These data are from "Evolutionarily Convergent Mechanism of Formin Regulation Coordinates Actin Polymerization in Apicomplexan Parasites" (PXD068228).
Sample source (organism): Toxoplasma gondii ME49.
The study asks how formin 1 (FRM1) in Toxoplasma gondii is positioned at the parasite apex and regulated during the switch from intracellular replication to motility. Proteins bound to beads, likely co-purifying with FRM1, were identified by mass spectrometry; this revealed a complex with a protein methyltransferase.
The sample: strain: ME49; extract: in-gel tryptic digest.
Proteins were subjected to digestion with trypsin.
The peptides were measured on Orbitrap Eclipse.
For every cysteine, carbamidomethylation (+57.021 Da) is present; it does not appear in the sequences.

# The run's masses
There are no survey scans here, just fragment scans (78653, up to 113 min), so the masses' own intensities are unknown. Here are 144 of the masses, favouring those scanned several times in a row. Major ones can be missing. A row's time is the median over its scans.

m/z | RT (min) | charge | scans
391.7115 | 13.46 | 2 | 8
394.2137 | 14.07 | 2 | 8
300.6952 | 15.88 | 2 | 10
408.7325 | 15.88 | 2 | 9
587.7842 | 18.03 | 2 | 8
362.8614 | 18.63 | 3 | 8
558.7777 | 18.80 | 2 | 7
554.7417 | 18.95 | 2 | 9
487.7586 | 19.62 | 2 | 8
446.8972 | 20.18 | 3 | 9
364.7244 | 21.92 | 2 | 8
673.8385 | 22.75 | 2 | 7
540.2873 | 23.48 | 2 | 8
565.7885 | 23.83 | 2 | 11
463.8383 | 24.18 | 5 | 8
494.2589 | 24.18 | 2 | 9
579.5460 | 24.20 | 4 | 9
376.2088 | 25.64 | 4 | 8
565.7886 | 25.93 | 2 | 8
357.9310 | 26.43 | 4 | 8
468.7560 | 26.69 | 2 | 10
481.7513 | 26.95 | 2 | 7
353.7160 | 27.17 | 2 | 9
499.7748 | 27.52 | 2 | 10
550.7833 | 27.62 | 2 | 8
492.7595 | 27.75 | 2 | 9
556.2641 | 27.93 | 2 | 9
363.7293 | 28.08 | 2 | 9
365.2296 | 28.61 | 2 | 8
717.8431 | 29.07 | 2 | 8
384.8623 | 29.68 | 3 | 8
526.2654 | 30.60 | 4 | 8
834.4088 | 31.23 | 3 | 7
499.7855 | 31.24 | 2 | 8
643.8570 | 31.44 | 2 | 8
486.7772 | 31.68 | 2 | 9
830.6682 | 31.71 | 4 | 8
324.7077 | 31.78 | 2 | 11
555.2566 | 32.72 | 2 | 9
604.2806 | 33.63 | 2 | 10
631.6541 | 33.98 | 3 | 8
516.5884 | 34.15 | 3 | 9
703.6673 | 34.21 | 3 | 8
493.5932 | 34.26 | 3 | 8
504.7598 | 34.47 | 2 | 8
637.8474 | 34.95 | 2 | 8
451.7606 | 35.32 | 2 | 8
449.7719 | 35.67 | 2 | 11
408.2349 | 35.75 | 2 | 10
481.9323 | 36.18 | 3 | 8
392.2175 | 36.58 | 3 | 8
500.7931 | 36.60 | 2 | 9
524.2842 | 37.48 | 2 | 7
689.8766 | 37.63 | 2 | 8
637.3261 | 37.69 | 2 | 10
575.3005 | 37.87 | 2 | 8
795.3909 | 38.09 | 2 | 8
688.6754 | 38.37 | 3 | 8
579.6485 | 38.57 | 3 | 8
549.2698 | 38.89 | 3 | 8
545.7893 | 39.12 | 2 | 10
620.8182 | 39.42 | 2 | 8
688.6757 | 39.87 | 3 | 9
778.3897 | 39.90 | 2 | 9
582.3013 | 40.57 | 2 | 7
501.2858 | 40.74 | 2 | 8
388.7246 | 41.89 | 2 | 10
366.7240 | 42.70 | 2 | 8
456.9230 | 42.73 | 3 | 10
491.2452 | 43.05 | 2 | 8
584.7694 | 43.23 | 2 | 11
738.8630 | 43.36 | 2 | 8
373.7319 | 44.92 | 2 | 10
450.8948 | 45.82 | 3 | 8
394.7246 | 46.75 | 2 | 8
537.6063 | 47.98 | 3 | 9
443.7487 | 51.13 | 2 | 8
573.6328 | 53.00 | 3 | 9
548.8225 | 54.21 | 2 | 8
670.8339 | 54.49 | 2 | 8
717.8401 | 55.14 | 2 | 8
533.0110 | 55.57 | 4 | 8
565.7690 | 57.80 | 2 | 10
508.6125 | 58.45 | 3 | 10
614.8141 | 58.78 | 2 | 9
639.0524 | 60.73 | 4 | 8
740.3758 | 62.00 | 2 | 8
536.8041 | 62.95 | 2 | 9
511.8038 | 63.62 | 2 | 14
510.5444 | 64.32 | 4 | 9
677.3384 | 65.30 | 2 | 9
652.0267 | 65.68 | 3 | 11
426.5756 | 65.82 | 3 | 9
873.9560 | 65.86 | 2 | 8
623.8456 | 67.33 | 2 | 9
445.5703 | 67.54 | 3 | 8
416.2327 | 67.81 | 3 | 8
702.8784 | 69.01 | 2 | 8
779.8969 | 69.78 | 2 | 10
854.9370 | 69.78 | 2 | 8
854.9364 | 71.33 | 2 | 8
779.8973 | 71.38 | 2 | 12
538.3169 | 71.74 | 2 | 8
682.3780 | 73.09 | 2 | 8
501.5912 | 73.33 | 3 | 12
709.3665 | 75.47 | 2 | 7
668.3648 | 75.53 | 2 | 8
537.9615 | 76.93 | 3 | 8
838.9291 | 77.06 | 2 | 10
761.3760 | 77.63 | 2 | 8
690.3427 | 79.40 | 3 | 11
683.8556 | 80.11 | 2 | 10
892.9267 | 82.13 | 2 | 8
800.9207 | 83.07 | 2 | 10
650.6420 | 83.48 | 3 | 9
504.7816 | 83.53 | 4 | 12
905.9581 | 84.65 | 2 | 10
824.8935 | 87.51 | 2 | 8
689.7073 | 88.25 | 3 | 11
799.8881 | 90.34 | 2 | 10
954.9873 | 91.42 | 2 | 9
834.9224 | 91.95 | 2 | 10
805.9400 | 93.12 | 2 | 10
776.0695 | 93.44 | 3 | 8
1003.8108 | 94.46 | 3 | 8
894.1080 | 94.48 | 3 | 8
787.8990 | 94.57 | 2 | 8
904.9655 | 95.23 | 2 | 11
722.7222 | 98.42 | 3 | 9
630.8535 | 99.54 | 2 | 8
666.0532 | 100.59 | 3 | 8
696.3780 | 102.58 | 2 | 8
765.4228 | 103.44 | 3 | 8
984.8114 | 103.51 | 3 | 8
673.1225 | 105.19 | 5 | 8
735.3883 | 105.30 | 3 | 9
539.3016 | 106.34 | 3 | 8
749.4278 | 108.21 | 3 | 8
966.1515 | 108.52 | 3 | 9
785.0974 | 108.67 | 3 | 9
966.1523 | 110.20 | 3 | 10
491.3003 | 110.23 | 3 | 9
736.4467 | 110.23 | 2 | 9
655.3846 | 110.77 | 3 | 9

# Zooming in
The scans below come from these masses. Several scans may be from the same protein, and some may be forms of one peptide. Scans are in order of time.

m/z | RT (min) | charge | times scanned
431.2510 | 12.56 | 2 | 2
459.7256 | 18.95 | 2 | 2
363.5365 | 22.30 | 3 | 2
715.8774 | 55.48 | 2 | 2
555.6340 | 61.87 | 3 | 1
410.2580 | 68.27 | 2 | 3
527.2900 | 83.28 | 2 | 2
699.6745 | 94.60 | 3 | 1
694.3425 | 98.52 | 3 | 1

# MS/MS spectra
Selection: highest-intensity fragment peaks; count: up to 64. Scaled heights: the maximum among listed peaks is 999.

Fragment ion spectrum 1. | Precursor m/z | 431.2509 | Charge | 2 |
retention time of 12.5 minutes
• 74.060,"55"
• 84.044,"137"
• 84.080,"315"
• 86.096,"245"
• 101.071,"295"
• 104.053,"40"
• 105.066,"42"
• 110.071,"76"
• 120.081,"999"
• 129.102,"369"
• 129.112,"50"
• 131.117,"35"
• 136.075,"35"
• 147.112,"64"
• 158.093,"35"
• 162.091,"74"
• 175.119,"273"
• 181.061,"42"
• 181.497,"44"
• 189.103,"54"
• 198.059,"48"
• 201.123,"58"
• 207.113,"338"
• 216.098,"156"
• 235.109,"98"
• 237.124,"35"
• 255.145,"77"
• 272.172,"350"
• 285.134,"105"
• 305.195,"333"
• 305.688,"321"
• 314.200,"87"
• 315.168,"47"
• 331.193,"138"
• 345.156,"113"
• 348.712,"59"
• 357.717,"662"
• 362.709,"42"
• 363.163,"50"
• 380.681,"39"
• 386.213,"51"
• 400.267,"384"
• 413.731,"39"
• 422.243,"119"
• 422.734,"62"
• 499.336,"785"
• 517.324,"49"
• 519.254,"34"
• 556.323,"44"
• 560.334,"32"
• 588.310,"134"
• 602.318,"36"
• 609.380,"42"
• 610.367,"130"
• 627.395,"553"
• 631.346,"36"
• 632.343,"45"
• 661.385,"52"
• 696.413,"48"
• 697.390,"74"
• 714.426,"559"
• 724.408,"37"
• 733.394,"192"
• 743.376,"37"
Match: FSQVKPR (0.99)
Source protein: RNA cytidine acetyltransferase (TGME49_218610, S8EUM7)
Marked peaks:
m/z 120.081: F immonium
m/z 499.336: y4
m/z 357.717: y6++
m/z 714.426: y6
m/z 627.395: y5
m/z 400.267: y3
m/z 272.172: y2
m/z 207.113: a2
m/z 305.688: y5-NH3++
m/z 84.080: K-NH3 immonium
m/z 101.071: Q immonium
m/z 175.119: y1
m/z 216.098: int SQ
m/z 84.044: Q-NH3 immonium
m/z 610.367: y5-NH3
m/z 422.243: prec-H2O++
m/z 345.156: b3-H2O
m/z 235.109: b2
m/z 314.200: y5++
m/z 255.145: y2-NH3
m/z 422.734: prec-NH3++
m/z 348.712: y6-H2O++
m/z 363.163: b3
m/z 129.112: R immonium
m/z 696.413: y6-H2O
m/z 315.168: int SQV
m/z 158.093: y1-NH3

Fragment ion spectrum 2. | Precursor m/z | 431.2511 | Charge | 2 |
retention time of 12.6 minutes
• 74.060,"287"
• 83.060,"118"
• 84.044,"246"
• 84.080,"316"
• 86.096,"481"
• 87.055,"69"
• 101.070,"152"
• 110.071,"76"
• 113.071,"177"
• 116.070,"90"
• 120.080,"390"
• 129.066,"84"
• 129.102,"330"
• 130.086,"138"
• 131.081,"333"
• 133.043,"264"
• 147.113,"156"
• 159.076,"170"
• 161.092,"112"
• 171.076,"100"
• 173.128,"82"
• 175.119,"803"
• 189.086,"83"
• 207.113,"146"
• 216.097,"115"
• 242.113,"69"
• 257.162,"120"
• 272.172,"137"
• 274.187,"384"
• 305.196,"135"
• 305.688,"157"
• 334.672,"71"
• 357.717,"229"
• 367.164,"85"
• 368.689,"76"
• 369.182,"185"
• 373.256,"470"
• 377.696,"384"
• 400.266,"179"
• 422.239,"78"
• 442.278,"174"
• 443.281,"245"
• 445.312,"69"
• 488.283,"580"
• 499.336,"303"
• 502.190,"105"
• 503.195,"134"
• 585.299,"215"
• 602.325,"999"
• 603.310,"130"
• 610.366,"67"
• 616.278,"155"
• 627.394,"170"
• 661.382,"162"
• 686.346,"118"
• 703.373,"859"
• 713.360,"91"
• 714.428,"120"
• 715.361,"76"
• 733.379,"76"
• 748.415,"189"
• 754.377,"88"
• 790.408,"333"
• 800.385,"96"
Same precursor as scan 1 and at about the same time. The peaks in common include that scan's y1, y2, y3, y4, y5, y6 and y6++.
Match: FSQVKPR (0.99)
Source protein: RNA cytidine acetyltransferase (TGME49_218610, S8EUM7)
Marked peaks:
m/z 175.119: y1
m/z 120.080: F immonium
m/z 84.080: K-NH3 immonium
m/z 499.336: y4
m/z 84.044: Q-NH3 immonium
m/z 357.717: y6++
m/z 400.266: y3
m/z 627.394: y5
m/z 305.688: y5-NH3++
m/z 101.070: Q immonium
m/z 207.113: a2
m/z 272.172: y2
m/z 714.428: y6
m/z 610.366: y5-NH3
Probably co-isolated: ASTNDVVR, 2+, precursor 431.23. Ions: b2 159.076, y2 274.187, y3 373.256, y4 488.283, y5 602.325, y6 703.373, y7 790.408

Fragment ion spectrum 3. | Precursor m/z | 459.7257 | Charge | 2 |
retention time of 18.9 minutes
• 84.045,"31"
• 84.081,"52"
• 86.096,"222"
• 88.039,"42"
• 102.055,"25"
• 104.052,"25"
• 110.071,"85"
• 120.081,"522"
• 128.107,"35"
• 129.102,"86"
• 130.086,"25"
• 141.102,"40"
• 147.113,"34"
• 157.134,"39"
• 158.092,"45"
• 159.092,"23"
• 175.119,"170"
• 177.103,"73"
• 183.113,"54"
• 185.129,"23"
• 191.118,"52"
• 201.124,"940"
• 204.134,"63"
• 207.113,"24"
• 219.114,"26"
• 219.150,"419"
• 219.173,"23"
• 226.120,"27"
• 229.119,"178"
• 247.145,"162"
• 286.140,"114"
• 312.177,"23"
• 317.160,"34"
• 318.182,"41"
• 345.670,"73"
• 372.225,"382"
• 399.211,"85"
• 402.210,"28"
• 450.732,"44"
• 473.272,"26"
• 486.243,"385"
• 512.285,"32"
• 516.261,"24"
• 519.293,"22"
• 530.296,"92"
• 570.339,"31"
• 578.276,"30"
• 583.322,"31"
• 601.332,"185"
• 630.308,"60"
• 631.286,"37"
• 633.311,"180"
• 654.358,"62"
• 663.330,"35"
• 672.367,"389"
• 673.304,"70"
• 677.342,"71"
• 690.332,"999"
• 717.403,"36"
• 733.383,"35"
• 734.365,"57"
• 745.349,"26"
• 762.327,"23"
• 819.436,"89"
Match: DLGFSSHR (0.99)
Source protein: RNA cytidine acetyltransferase (TGME49_218610, S8EUM7)
Marked peaks:
m/z 690.332: y6
m/z 201.124: a2
m/z 120.081: F immonium
m/z 486.243: y4
m/z 86.096: L/I immonium
m/z 633.311: y5
m/z 229.119: b2
m/z 175.119: y1
m/z 286.140: b3
m/z 110.071: H immonium
m/z 399.211: y3
m/z 345.670: y6++
m/z 673.304: y6-NH3
m/z 158.092: y1-NH3
m/z 88.039: a1
m/z 317.160: y5++
m/z 402.210: y7++
m/z 312.177: y2
Probably co-isolated: VFAAGTPAGK, 2+, precursor 459.76. Ions: y1 147.113, y2 204.134, b2 247.145, b3 318.182, y4 372.225, y5 473.272, y6 530.296, y7 601.332, y8 672.367, y9 819.436

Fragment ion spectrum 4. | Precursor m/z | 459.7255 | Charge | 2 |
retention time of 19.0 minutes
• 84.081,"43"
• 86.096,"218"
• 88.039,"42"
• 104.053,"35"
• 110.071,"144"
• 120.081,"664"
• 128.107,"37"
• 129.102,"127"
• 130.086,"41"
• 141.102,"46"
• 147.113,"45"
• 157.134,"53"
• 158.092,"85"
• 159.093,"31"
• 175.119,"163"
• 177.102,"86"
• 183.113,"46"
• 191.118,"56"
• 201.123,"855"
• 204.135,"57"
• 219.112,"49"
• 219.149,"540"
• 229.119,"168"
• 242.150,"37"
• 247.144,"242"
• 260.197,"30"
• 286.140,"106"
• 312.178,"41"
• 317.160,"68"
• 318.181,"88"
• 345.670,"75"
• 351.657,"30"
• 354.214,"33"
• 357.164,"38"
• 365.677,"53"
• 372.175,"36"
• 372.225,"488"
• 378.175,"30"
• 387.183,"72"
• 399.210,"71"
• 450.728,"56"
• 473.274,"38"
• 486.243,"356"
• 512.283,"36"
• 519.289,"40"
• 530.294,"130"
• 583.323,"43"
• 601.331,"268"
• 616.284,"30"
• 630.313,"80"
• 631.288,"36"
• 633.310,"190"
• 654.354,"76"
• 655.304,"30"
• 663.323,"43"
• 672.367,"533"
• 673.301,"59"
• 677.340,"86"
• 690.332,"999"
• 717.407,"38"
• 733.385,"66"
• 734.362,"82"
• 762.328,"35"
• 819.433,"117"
The same precursor as scan 3 and at about the same time. Recurring here: scan 3's y1, y2, y3, y4, y5, y5++, y6 and y6++.
Match: DLGFSSHR (0.99)
Source protein: RNA cytidine acetyltransferase (TGME49_218610, S8EUM7)
Marked peaks:
m/z 690.332: y6
m/z 201.123: a2
m/z 120.081: F immonium
m/z 486.243: y4
m/z 86.096: L/I immonium
m/z 633.310: y5
m/z 229.119: b2
m/z 175.119: y1
m/z 110.071: H immonium
m/z 286.140: b3
m/z 158.092: y1-NH3
m/z 345.670: y6++
m/z 399.210: y3
m/z 317.160: y5++
m/z 673.301: y6-NH3
m/z 88.039: a1
m/z 312.178: y2
m/z 616.284: y5-NH3
Probably co-isolated: VFAAGTPAGK, 2+, precursor 459.76. Ions: y1 147.113, y2 204.135, b2 247.144, b3 318.181, y4 372.225, y5 473.274, y6 530.294, y7 601.331, y8 672.367, y9 819.433

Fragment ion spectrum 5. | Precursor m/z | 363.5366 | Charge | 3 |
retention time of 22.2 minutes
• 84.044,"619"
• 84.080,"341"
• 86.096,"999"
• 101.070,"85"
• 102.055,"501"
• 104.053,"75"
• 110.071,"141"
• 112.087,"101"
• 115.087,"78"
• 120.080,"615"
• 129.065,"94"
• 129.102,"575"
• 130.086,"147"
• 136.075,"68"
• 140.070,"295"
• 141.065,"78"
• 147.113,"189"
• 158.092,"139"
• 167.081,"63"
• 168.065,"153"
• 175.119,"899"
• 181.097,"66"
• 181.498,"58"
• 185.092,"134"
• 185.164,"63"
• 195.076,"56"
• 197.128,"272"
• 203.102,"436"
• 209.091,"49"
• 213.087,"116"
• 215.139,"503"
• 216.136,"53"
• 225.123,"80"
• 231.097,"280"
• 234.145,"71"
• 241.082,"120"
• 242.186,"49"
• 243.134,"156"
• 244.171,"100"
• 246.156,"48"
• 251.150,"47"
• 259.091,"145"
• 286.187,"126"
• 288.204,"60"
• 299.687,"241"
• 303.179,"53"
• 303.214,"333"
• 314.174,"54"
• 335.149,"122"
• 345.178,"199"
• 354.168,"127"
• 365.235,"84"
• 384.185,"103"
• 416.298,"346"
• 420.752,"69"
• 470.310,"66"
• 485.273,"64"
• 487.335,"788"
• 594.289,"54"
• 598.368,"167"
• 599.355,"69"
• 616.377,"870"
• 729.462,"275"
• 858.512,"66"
Match: TEELEALKR (0.99)
Source protein: RNA cytidine acetyltransferase (TGME49_218610, S8EUM7)
Marked peaks:
m/z 86.096: L/I immonium
m/z 175.119: y1
m/z 616.377: y5
m/z 487.335: y4
m/z 84.044: E-H2O immonium
m/z 215.139: int EL-CO
m/z 102.055: E immonium
m/z 203.102: a2
m/z 416.298: y3
m/z 84.080: K-NH3 immonium
m/z 303.214: y2
m/z 231.097: b2
m/z 729.462: y6
m/z 299.687: y5-H2O++
m/z 598.368: y5-H2O
m/z 243.134: int EL
m/z 259.091: int EE
m/z 158.092: y1-NH3
m/z 286.187: y2-NH3
m/z 241.082: int EE-H2O
m/z 213.087: b2-H2O
m/z 112.087: R-NH3 immonium
m/z 244.171: y4++
m/z 365.235: y6++
m/z 225.123: int EL-H2O
m/z 420.752: y7-H2O++
m/z 599.355: y5-NH3
m/z 470.310: y4-NH3
m/z 858.512: y7
m/z 485.273: y8-H2O++
m/z 314.174: int LEA
m/z 242.186: int LK

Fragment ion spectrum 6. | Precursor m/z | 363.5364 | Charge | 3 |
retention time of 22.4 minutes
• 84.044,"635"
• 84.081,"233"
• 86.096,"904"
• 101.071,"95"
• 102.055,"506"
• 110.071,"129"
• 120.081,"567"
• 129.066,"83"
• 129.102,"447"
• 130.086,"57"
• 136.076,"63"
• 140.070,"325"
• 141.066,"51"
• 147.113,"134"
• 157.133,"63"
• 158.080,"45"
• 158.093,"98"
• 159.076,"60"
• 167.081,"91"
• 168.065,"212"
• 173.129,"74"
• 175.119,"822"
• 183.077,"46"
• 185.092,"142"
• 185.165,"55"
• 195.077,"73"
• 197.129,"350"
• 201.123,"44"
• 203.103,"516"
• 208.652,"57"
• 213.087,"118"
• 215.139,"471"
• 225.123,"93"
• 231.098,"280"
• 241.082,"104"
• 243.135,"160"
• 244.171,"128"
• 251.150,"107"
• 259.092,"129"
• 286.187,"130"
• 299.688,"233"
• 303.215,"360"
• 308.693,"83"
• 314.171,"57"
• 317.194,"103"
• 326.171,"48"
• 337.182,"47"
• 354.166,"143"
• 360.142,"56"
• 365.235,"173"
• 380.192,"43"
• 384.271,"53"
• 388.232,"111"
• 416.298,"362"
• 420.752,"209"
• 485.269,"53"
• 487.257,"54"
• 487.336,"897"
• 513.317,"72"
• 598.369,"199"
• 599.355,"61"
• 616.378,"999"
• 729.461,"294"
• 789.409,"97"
The same precursor as scan 5 and at about the same time. Shared peaks include scan 5's y1, y2, y3, y4, y4++, y5, y6 and y6++.
Match: TEELEALKR (0.99)
Source protein: RNA cytidine acetyltransferase (TGME49_218610, S8EUM7)
Marked peaks:
m/z 616.378: y5
m/z 86.096: L/I immonium
m/z 487.336: y4
m/z 175.119: y1
m/z 84.044: E-H2O immonium
m/z 203.103: a2
m/z 102.055: E immonium
m/z 215.139: int EL-CO
m/z 416.298: y3
m/z 303.215: y2
m/z 729.461: y6
m/z 231.098: b2
m/z 84.081: K-NH3 immonium
m/z 299.688: y5-H2O++
m/z 420.752: y7-H2O++
m/z 598.369: y5-H2O
m/z 365.235: y6++
m/z 243.135: int EL
m/z 286.187: y2-NH3
m/z 259.092: int EE
m/z 244.171: y4++
m/z 213.087: b2-H2O
m/z 241.082: int EE-H2O
m/z 158.093: y1-NH3
m/z 225.123: int EL-H2O
m/z 308.693: y5++
m/z 599.355: y5-NH3
m/z 208.652: y3++
m/z 314.171: int LEA
m/z 360.142: b3
m/z 485.269: y8-H2O++

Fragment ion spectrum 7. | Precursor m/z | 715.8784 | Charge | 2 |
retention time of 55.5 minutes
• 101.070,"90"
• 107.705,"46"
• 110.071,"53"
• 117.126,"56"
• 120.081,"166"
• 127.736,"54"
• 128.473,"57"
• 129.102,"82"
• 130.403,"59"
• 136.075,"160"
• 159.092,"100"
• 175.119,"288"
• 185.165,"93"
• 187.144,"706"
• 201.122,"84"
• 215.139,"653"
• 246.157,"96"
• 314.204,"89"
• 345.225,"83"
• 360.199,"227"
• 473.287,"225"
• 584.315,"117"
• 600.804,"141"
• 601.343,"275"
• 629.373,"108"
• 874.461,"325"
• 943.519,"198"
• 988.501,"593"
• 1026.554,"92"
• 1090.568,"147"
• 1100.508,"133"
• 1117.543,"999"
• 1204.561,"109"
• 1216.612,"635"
Match: TLVENCIQLGQR (0.99)
Source protein: RNA cytidine acetyltransferase (TGME49_218610, S8EUM7)
Marked peaks:
m/z 1117.543: y9
m/z 187.144: a2
m/z 215.139: b2
m/z 1216.612: y10
m/z 988.501: y8
m/z 874.461: y7
m/z 175.119: y1
m/z 601.343: y5
m/z 360.199: y3
m/z 473.287: y4
m/z 1100.508: y9-NH3
m/z 584.315: y5-NH3
m/z 101.070: Q immonium
m/z 314.204: b3

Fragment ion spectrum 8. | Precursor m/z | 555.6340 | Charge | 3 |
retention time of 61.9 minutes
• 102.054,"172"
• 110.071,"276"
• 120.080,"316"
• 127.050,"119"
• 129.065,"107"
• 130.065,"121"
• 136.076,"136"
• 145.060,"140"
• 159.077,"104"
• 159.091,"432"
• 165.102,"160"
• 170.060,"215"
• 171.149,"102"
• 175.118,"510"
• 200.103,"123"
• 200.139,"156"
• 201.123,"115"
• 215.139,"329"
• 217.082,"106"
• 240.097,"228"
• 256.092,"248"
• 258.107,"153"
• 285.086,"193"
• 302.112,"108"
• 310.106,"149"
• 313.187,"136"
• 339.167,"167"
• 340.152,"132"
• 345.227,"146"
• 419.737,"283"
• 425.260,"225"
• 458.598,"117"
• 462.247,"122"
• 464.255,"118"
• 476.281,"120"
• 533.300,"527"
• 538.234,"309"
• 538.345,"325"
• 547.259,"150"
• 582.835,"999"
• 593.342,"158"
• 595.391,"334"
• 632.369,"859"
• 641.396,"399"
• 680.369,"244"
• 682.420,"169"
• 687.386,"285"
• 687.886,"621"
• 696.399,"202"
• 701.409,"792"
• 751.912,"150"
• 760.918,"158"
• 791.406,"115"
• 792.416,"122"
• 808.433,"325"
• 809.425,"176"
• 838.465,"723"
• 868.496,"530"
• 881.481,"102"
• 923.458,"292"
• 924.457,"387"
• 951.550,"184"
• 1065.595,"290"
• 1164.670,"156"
Match: GSEQVVNLHYLLHR (0.99)
Source protein: RNA cytidine acetyltransferase (TGME49_218610, S8EUM7)
Marked peaks:
m/z 582.835: y9++
m/z 632.369: y10++
m/z 701.409: y5
m/z 838.465: y6
m/z 687.886: y11-NH3++
m/z 533.300: y8++
m/z 175.118: y1
m/z 538.345: y4
m/z 1065.595: y8
m/z 419.737: y6++
m/z 110.071: H immonium
m/z 256.092: b3-H2O
m/z 240.097: int EQ-H2O
m/z 425.260: y3
m/z 696.399: y11++
m/z 951.550: y7
m/z 102.054: E immonium
m/z 760.918: y12++
m/z 1164.670: y9
m/z 258.107: int EQ
m/z 751.912: y12-H2O++
m/z 145.060: b2
m/z 313.187: int VVN
m/z 136.076: Y immonium
m/z 476.281: y7++
m/z 127.050: b2-H2O
m/z 217.082: int SE

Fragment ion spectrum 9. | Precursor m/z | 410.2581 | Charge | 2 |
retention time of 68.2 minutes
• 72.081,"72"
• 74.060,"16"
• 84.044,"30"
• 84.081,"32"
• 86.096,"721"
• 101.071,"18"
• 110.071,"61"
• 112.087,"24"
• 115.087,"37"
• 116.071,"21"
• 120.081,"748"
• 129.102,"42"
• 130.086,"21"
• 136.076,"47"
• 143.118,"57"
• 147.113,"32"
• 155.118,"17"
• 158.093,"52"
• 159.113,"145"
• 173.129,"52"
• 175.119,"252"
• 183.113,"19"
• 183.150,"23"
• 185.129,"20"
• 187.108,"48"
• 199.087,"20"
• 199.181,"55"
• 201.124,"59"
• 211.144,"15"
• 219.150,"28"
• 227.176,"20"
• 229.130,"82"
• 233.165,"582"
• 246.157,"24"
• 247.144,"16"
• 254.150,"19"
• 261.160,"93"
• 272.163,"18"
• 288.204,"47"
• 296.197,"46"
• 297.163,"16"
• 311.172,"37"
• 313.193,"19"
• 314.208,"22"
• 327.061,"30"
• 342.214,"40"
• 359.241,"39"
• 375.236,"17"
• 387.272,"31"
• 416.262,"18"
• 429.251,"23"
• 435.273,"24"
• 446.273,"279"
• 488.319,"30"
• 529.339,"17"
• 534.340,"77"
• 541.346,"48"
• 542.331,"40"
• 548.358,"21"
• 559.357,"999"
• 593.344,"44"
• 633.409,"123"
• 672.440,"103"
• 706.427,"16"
Match: FILSLAR (0.70) or FLISLAR (0.25)
I/L variants: identical fragment masses.
Source protein: RNA cytidine acetyltransferase (TGME49_218610, S8EUM7)
Marked peaks, assuming the first:
m/z 559.357: y5
m/z 120.081: F immonium
m/z 86.096: L/I immonium
m/z 233.165: a2
m/z 446.273: y4
m/z 175.119: y1
m/z 672.440: y6
m/z 261.160: b2
m/z 229.130: y2-NH3
m/z 201.124: int LS
m/z 199.181: int IL-CO
m/z 158.093: y1-NH3
m/z 173.129: int LS-CO
m/z 541.346: y5-H2O
m/z 296.197: int ILS-H2O
m/z 342.214: y3-NH3
m/z 542.331: y5-NH3
m/z 359.241: y3
m/z 246.157: y2
m/z 112.087: R-NH3 immonium
m/z 429.251: y4-NH3
m/z 314.208: int ILS
m/z 227.176: int IL
m/z 185.129: int LA
m/z 254.150: int SLA-H2O
m/z 183.113: int LS-H2O
m/z 272.163: int SLA

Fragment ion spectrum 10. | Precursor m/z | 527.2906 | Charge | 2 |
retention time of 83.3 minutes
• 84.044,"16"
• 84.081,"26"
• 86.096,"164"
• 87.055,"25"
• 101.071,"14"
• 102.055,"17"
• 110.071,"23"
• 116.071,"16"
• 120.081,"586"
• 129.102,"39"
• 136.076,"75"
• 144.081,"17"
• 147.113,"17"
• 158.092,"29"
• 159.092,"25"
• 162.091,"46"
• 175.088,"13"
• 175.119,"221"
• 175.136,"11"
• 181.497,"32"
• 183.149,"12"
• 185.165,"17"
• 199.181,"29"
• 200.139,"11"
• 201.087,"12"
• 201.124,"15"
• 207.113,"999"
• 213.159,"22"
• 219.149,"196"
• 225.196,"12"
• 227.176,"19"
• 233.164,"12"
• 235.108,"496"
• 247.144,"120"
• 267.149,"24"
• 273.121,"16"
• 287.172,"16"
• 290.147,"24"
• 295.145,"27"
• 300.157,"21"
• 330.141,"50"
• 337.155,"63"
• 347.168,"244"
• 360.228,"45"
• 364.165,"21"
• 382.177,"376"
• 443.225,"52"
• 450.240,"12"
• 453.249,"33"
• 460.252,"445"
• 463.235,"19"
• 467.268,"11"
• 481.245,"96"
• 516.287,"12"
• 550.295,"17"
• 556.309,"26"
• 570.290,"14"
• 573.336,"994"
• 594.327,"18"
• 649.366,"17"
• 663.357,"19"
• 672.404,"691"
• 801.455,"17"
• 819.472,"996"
Match: SFFVIIGDR (0.99)
Source protein: RNA cytidine acetyltransferase (TGME49_218610, S8EUM7)
Marked peaks:
m/z 207.113: a2
m/z 819.472: y7
m/z 573.336: y5
m/z 672.404: y6
m/z 120.081: F immonium
m/z 235.108: b2
m/z 460.252: y4
m/z 382.177: b3
m/z 347.168: y3
m/z 175.119: y1
m/z 219.149: int FV-CO
m/z 86.096: L/I immonium
m/z 247.144: int FV
m/z 481.245: b4
m/z 443.225: y4-NH3
m/z 330.141: y3-NH3
m/z 360.228: int FVI
m/z 453.249: a4
m/z 199.181: int II-CO
m/z 158.092: y1-NH3
m/z 295.145: int FF
m/z 556.309: y5-NH3
m/z 267.149: int FF-CO
m/z 290.147: y2
m/z 213.159: int VI
m/z 364.165: b3-H2O
m/z 463.235: b4-H2O
m/z 227.176: int II
m/z 594.327: b5
m/z 185.165: int VI-CO
m/z 801.455: y7-H2O
m/z 287.172: y5++
m/z 273.121: y2-NH3

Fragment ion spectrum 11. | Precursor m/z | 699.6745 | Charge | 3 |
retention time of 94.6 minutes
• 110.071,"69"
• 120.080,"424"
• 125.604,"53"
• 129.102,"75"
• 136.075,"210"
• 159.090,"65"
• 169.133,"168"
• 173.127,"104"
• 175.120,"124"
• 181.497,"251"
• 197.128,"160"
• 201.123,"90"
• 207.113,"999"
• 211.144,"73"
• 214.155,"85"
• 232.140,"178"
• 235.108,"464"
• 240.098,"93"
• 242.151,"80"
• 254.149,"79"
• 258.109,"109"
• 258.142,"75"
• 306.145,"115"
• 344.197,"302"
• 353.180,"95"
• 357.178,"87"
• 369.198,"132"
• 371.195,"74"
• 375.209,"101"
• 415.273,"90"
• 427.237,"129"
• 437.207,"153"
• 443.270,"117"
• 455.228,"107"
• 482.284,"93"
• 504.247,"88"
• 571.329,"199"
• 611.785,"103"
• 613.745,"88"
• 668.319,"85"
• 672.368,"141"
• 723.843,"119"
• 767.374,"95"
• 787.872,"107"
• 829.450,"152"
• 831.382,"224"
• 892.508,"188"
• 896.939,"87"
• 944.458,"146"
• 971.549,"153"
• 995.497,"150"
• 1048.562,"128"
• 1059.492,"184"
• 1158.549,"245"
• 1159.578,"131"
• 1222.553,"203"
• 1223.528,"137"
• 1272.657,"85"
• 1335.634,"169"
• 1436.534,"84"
Match: SFASLQQLYDLSM(+15.99)DIHGR (0.99)
Source protein: RNA cytidine acetyltransferase (TGME49_218610, S8EUM7)
Marked peaks:
m/z 207.113: a2
m/z 235.108: b2
m/z 120.080: F immonium
m/z 1158.549: y10-CH4SO
m/z 831.382: y7
m/z 136.075: Y immonium
m/z 1222.553: y10
m/z 1059.492: y9
m/z 232.140: y2
m/z 1335.634: y11
m/z 995.497: y9-CH4SO
m/z 944.458: y8
m/z 369.198: y3
m/z 175.120: y1
m/z 723.843: y12-NH3++
m/z 306.145: b3
m/z 787.872: y13-NH3++
m/z 173.127: int SL-CO
m/z 611.785: y10++
m/z 482.284: y4
m/z 201.123: int SL
m/z 214.155: int LQ-CO
m/z 668.319: y11++
m/z 242.151: int LQ
m/z 110.071: H immonium

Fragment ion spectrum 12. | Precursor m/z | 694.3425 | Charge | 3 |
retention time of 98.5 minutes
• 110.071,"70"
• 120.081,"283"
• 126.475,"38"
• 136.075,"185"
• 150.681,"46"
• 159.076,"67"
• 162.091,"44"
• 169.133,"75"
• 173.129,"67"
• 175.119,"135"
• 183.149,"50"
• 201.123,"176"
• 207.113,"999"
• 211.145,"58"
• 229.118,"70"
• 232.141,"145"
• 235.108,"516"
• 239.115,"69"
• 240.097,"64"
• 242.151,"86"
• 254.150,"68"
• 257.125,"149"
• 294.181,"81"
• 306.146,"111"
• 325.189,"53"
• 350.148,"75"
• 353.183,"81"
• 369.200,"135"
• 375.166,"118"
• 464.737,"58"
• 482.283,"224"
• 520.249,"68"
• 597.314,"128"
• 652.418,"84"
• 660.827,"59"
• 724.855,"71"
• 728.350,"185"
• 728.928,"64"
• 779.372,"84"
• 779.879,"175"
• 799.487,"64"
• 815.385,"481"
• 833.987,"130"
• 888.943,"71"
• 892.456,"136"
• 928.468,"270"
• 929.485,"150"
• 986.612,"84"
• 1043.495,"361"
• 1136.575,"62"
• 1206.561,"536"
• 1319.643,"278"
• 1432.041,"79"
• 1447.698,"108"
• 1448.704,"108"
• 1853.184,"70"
Compared with scan 11, this peptide measures about 16.00 Da lighter. Shared peaks include that scan's b2, b3, y1, y2, y3 and y4. Moved by the same mass: that scan's y7 to 815.385, y8 to 928.468, y9 to 1043.495, y10 to 1206.561, y11 to 1319.643.
Match: SFASLQQLYDLSMDIHGR (0.99)
Source protein: RNA cytidine acetyltransferase (TGME49_218610, S8EUM7)
Marked peaks:
m/z 207.113: a2
m/z 1206.561: y10
m/z 235.108: b2
m/z 815.385: y7
m/z 1043.495: y9
m/z 120.081: F immonium
m/z 1319.643: y11
m/z 928.468: y8
m/z 482.283: y4
m/z 728.350: y6
m/z 136.075: Y immonium
m/z 201.123: int SL
m/z 257.125: int QQ
m/z 232.141: y2
m/z 175.119: y1
m/z 369.200: y3
m/z 597.314: y5
m/z 375.166: b4-H2O
m/z 306.146: b3
m/z 1448.704: y12 isotope
m/z 1447.698: y12
m/z 242.151: int LQ
m/z 779.372: y13-H2O++
m/z 110.071: H immonium
m/z 229.118: int DL
m/z 159.076: int AS
m/z 173.129: int SL-CO
m/z 464.737: y8++

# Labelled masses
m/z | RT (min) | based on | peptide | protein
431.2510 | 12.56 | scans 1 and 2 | FSQVKPR | RNA cytidine acetyltransferase (S8EUM7)
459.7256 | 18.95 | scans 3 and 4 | DLGFSSHR | RNA cytidine acetyltransferase (S8EUM7)
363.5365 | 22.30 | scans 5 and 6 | TEELEALKR | RNA cytidine acetyltransferase (S8EUM7)
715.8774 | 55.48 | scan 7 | TLVENCIQLGQR | RNA cytidine acetyltransferase (S8EUM7)
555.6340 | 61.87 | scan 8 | GSEQVVNLHYLLHR | RNA cytidine acetyltransferase (S8EUM7)
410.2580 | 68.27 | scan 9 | FILSLAR (I or L uncertain) | RNA cytidine acetyltransferase (S8EUM7)
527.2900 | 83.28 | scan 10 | SFFVIIGDR | RNA cytidine acetyltransferase (S8EUM7)
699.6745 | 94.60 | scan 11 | SFASLQQLYDLSM(+15.99)DIHGR | RNA cytidine acetyltransferase (S8EUM7)
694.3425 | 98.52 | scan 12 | SFASLQQLYDLSMDIHGR | RNA cytidine acetyltransferase (S8EUM7)

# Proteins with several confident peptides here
- Scans 1, 2, 3, 4, 5, 6, 7, 8, 9, 10, 11 and 12: 8 peptides of RNA cytidine acetyltransferase (TGME49_218610, S8EUM7). These scans cover residues 11-45, 61-68, 152-169, 175-181, 186-192 and 253-261 of its 1247 residues.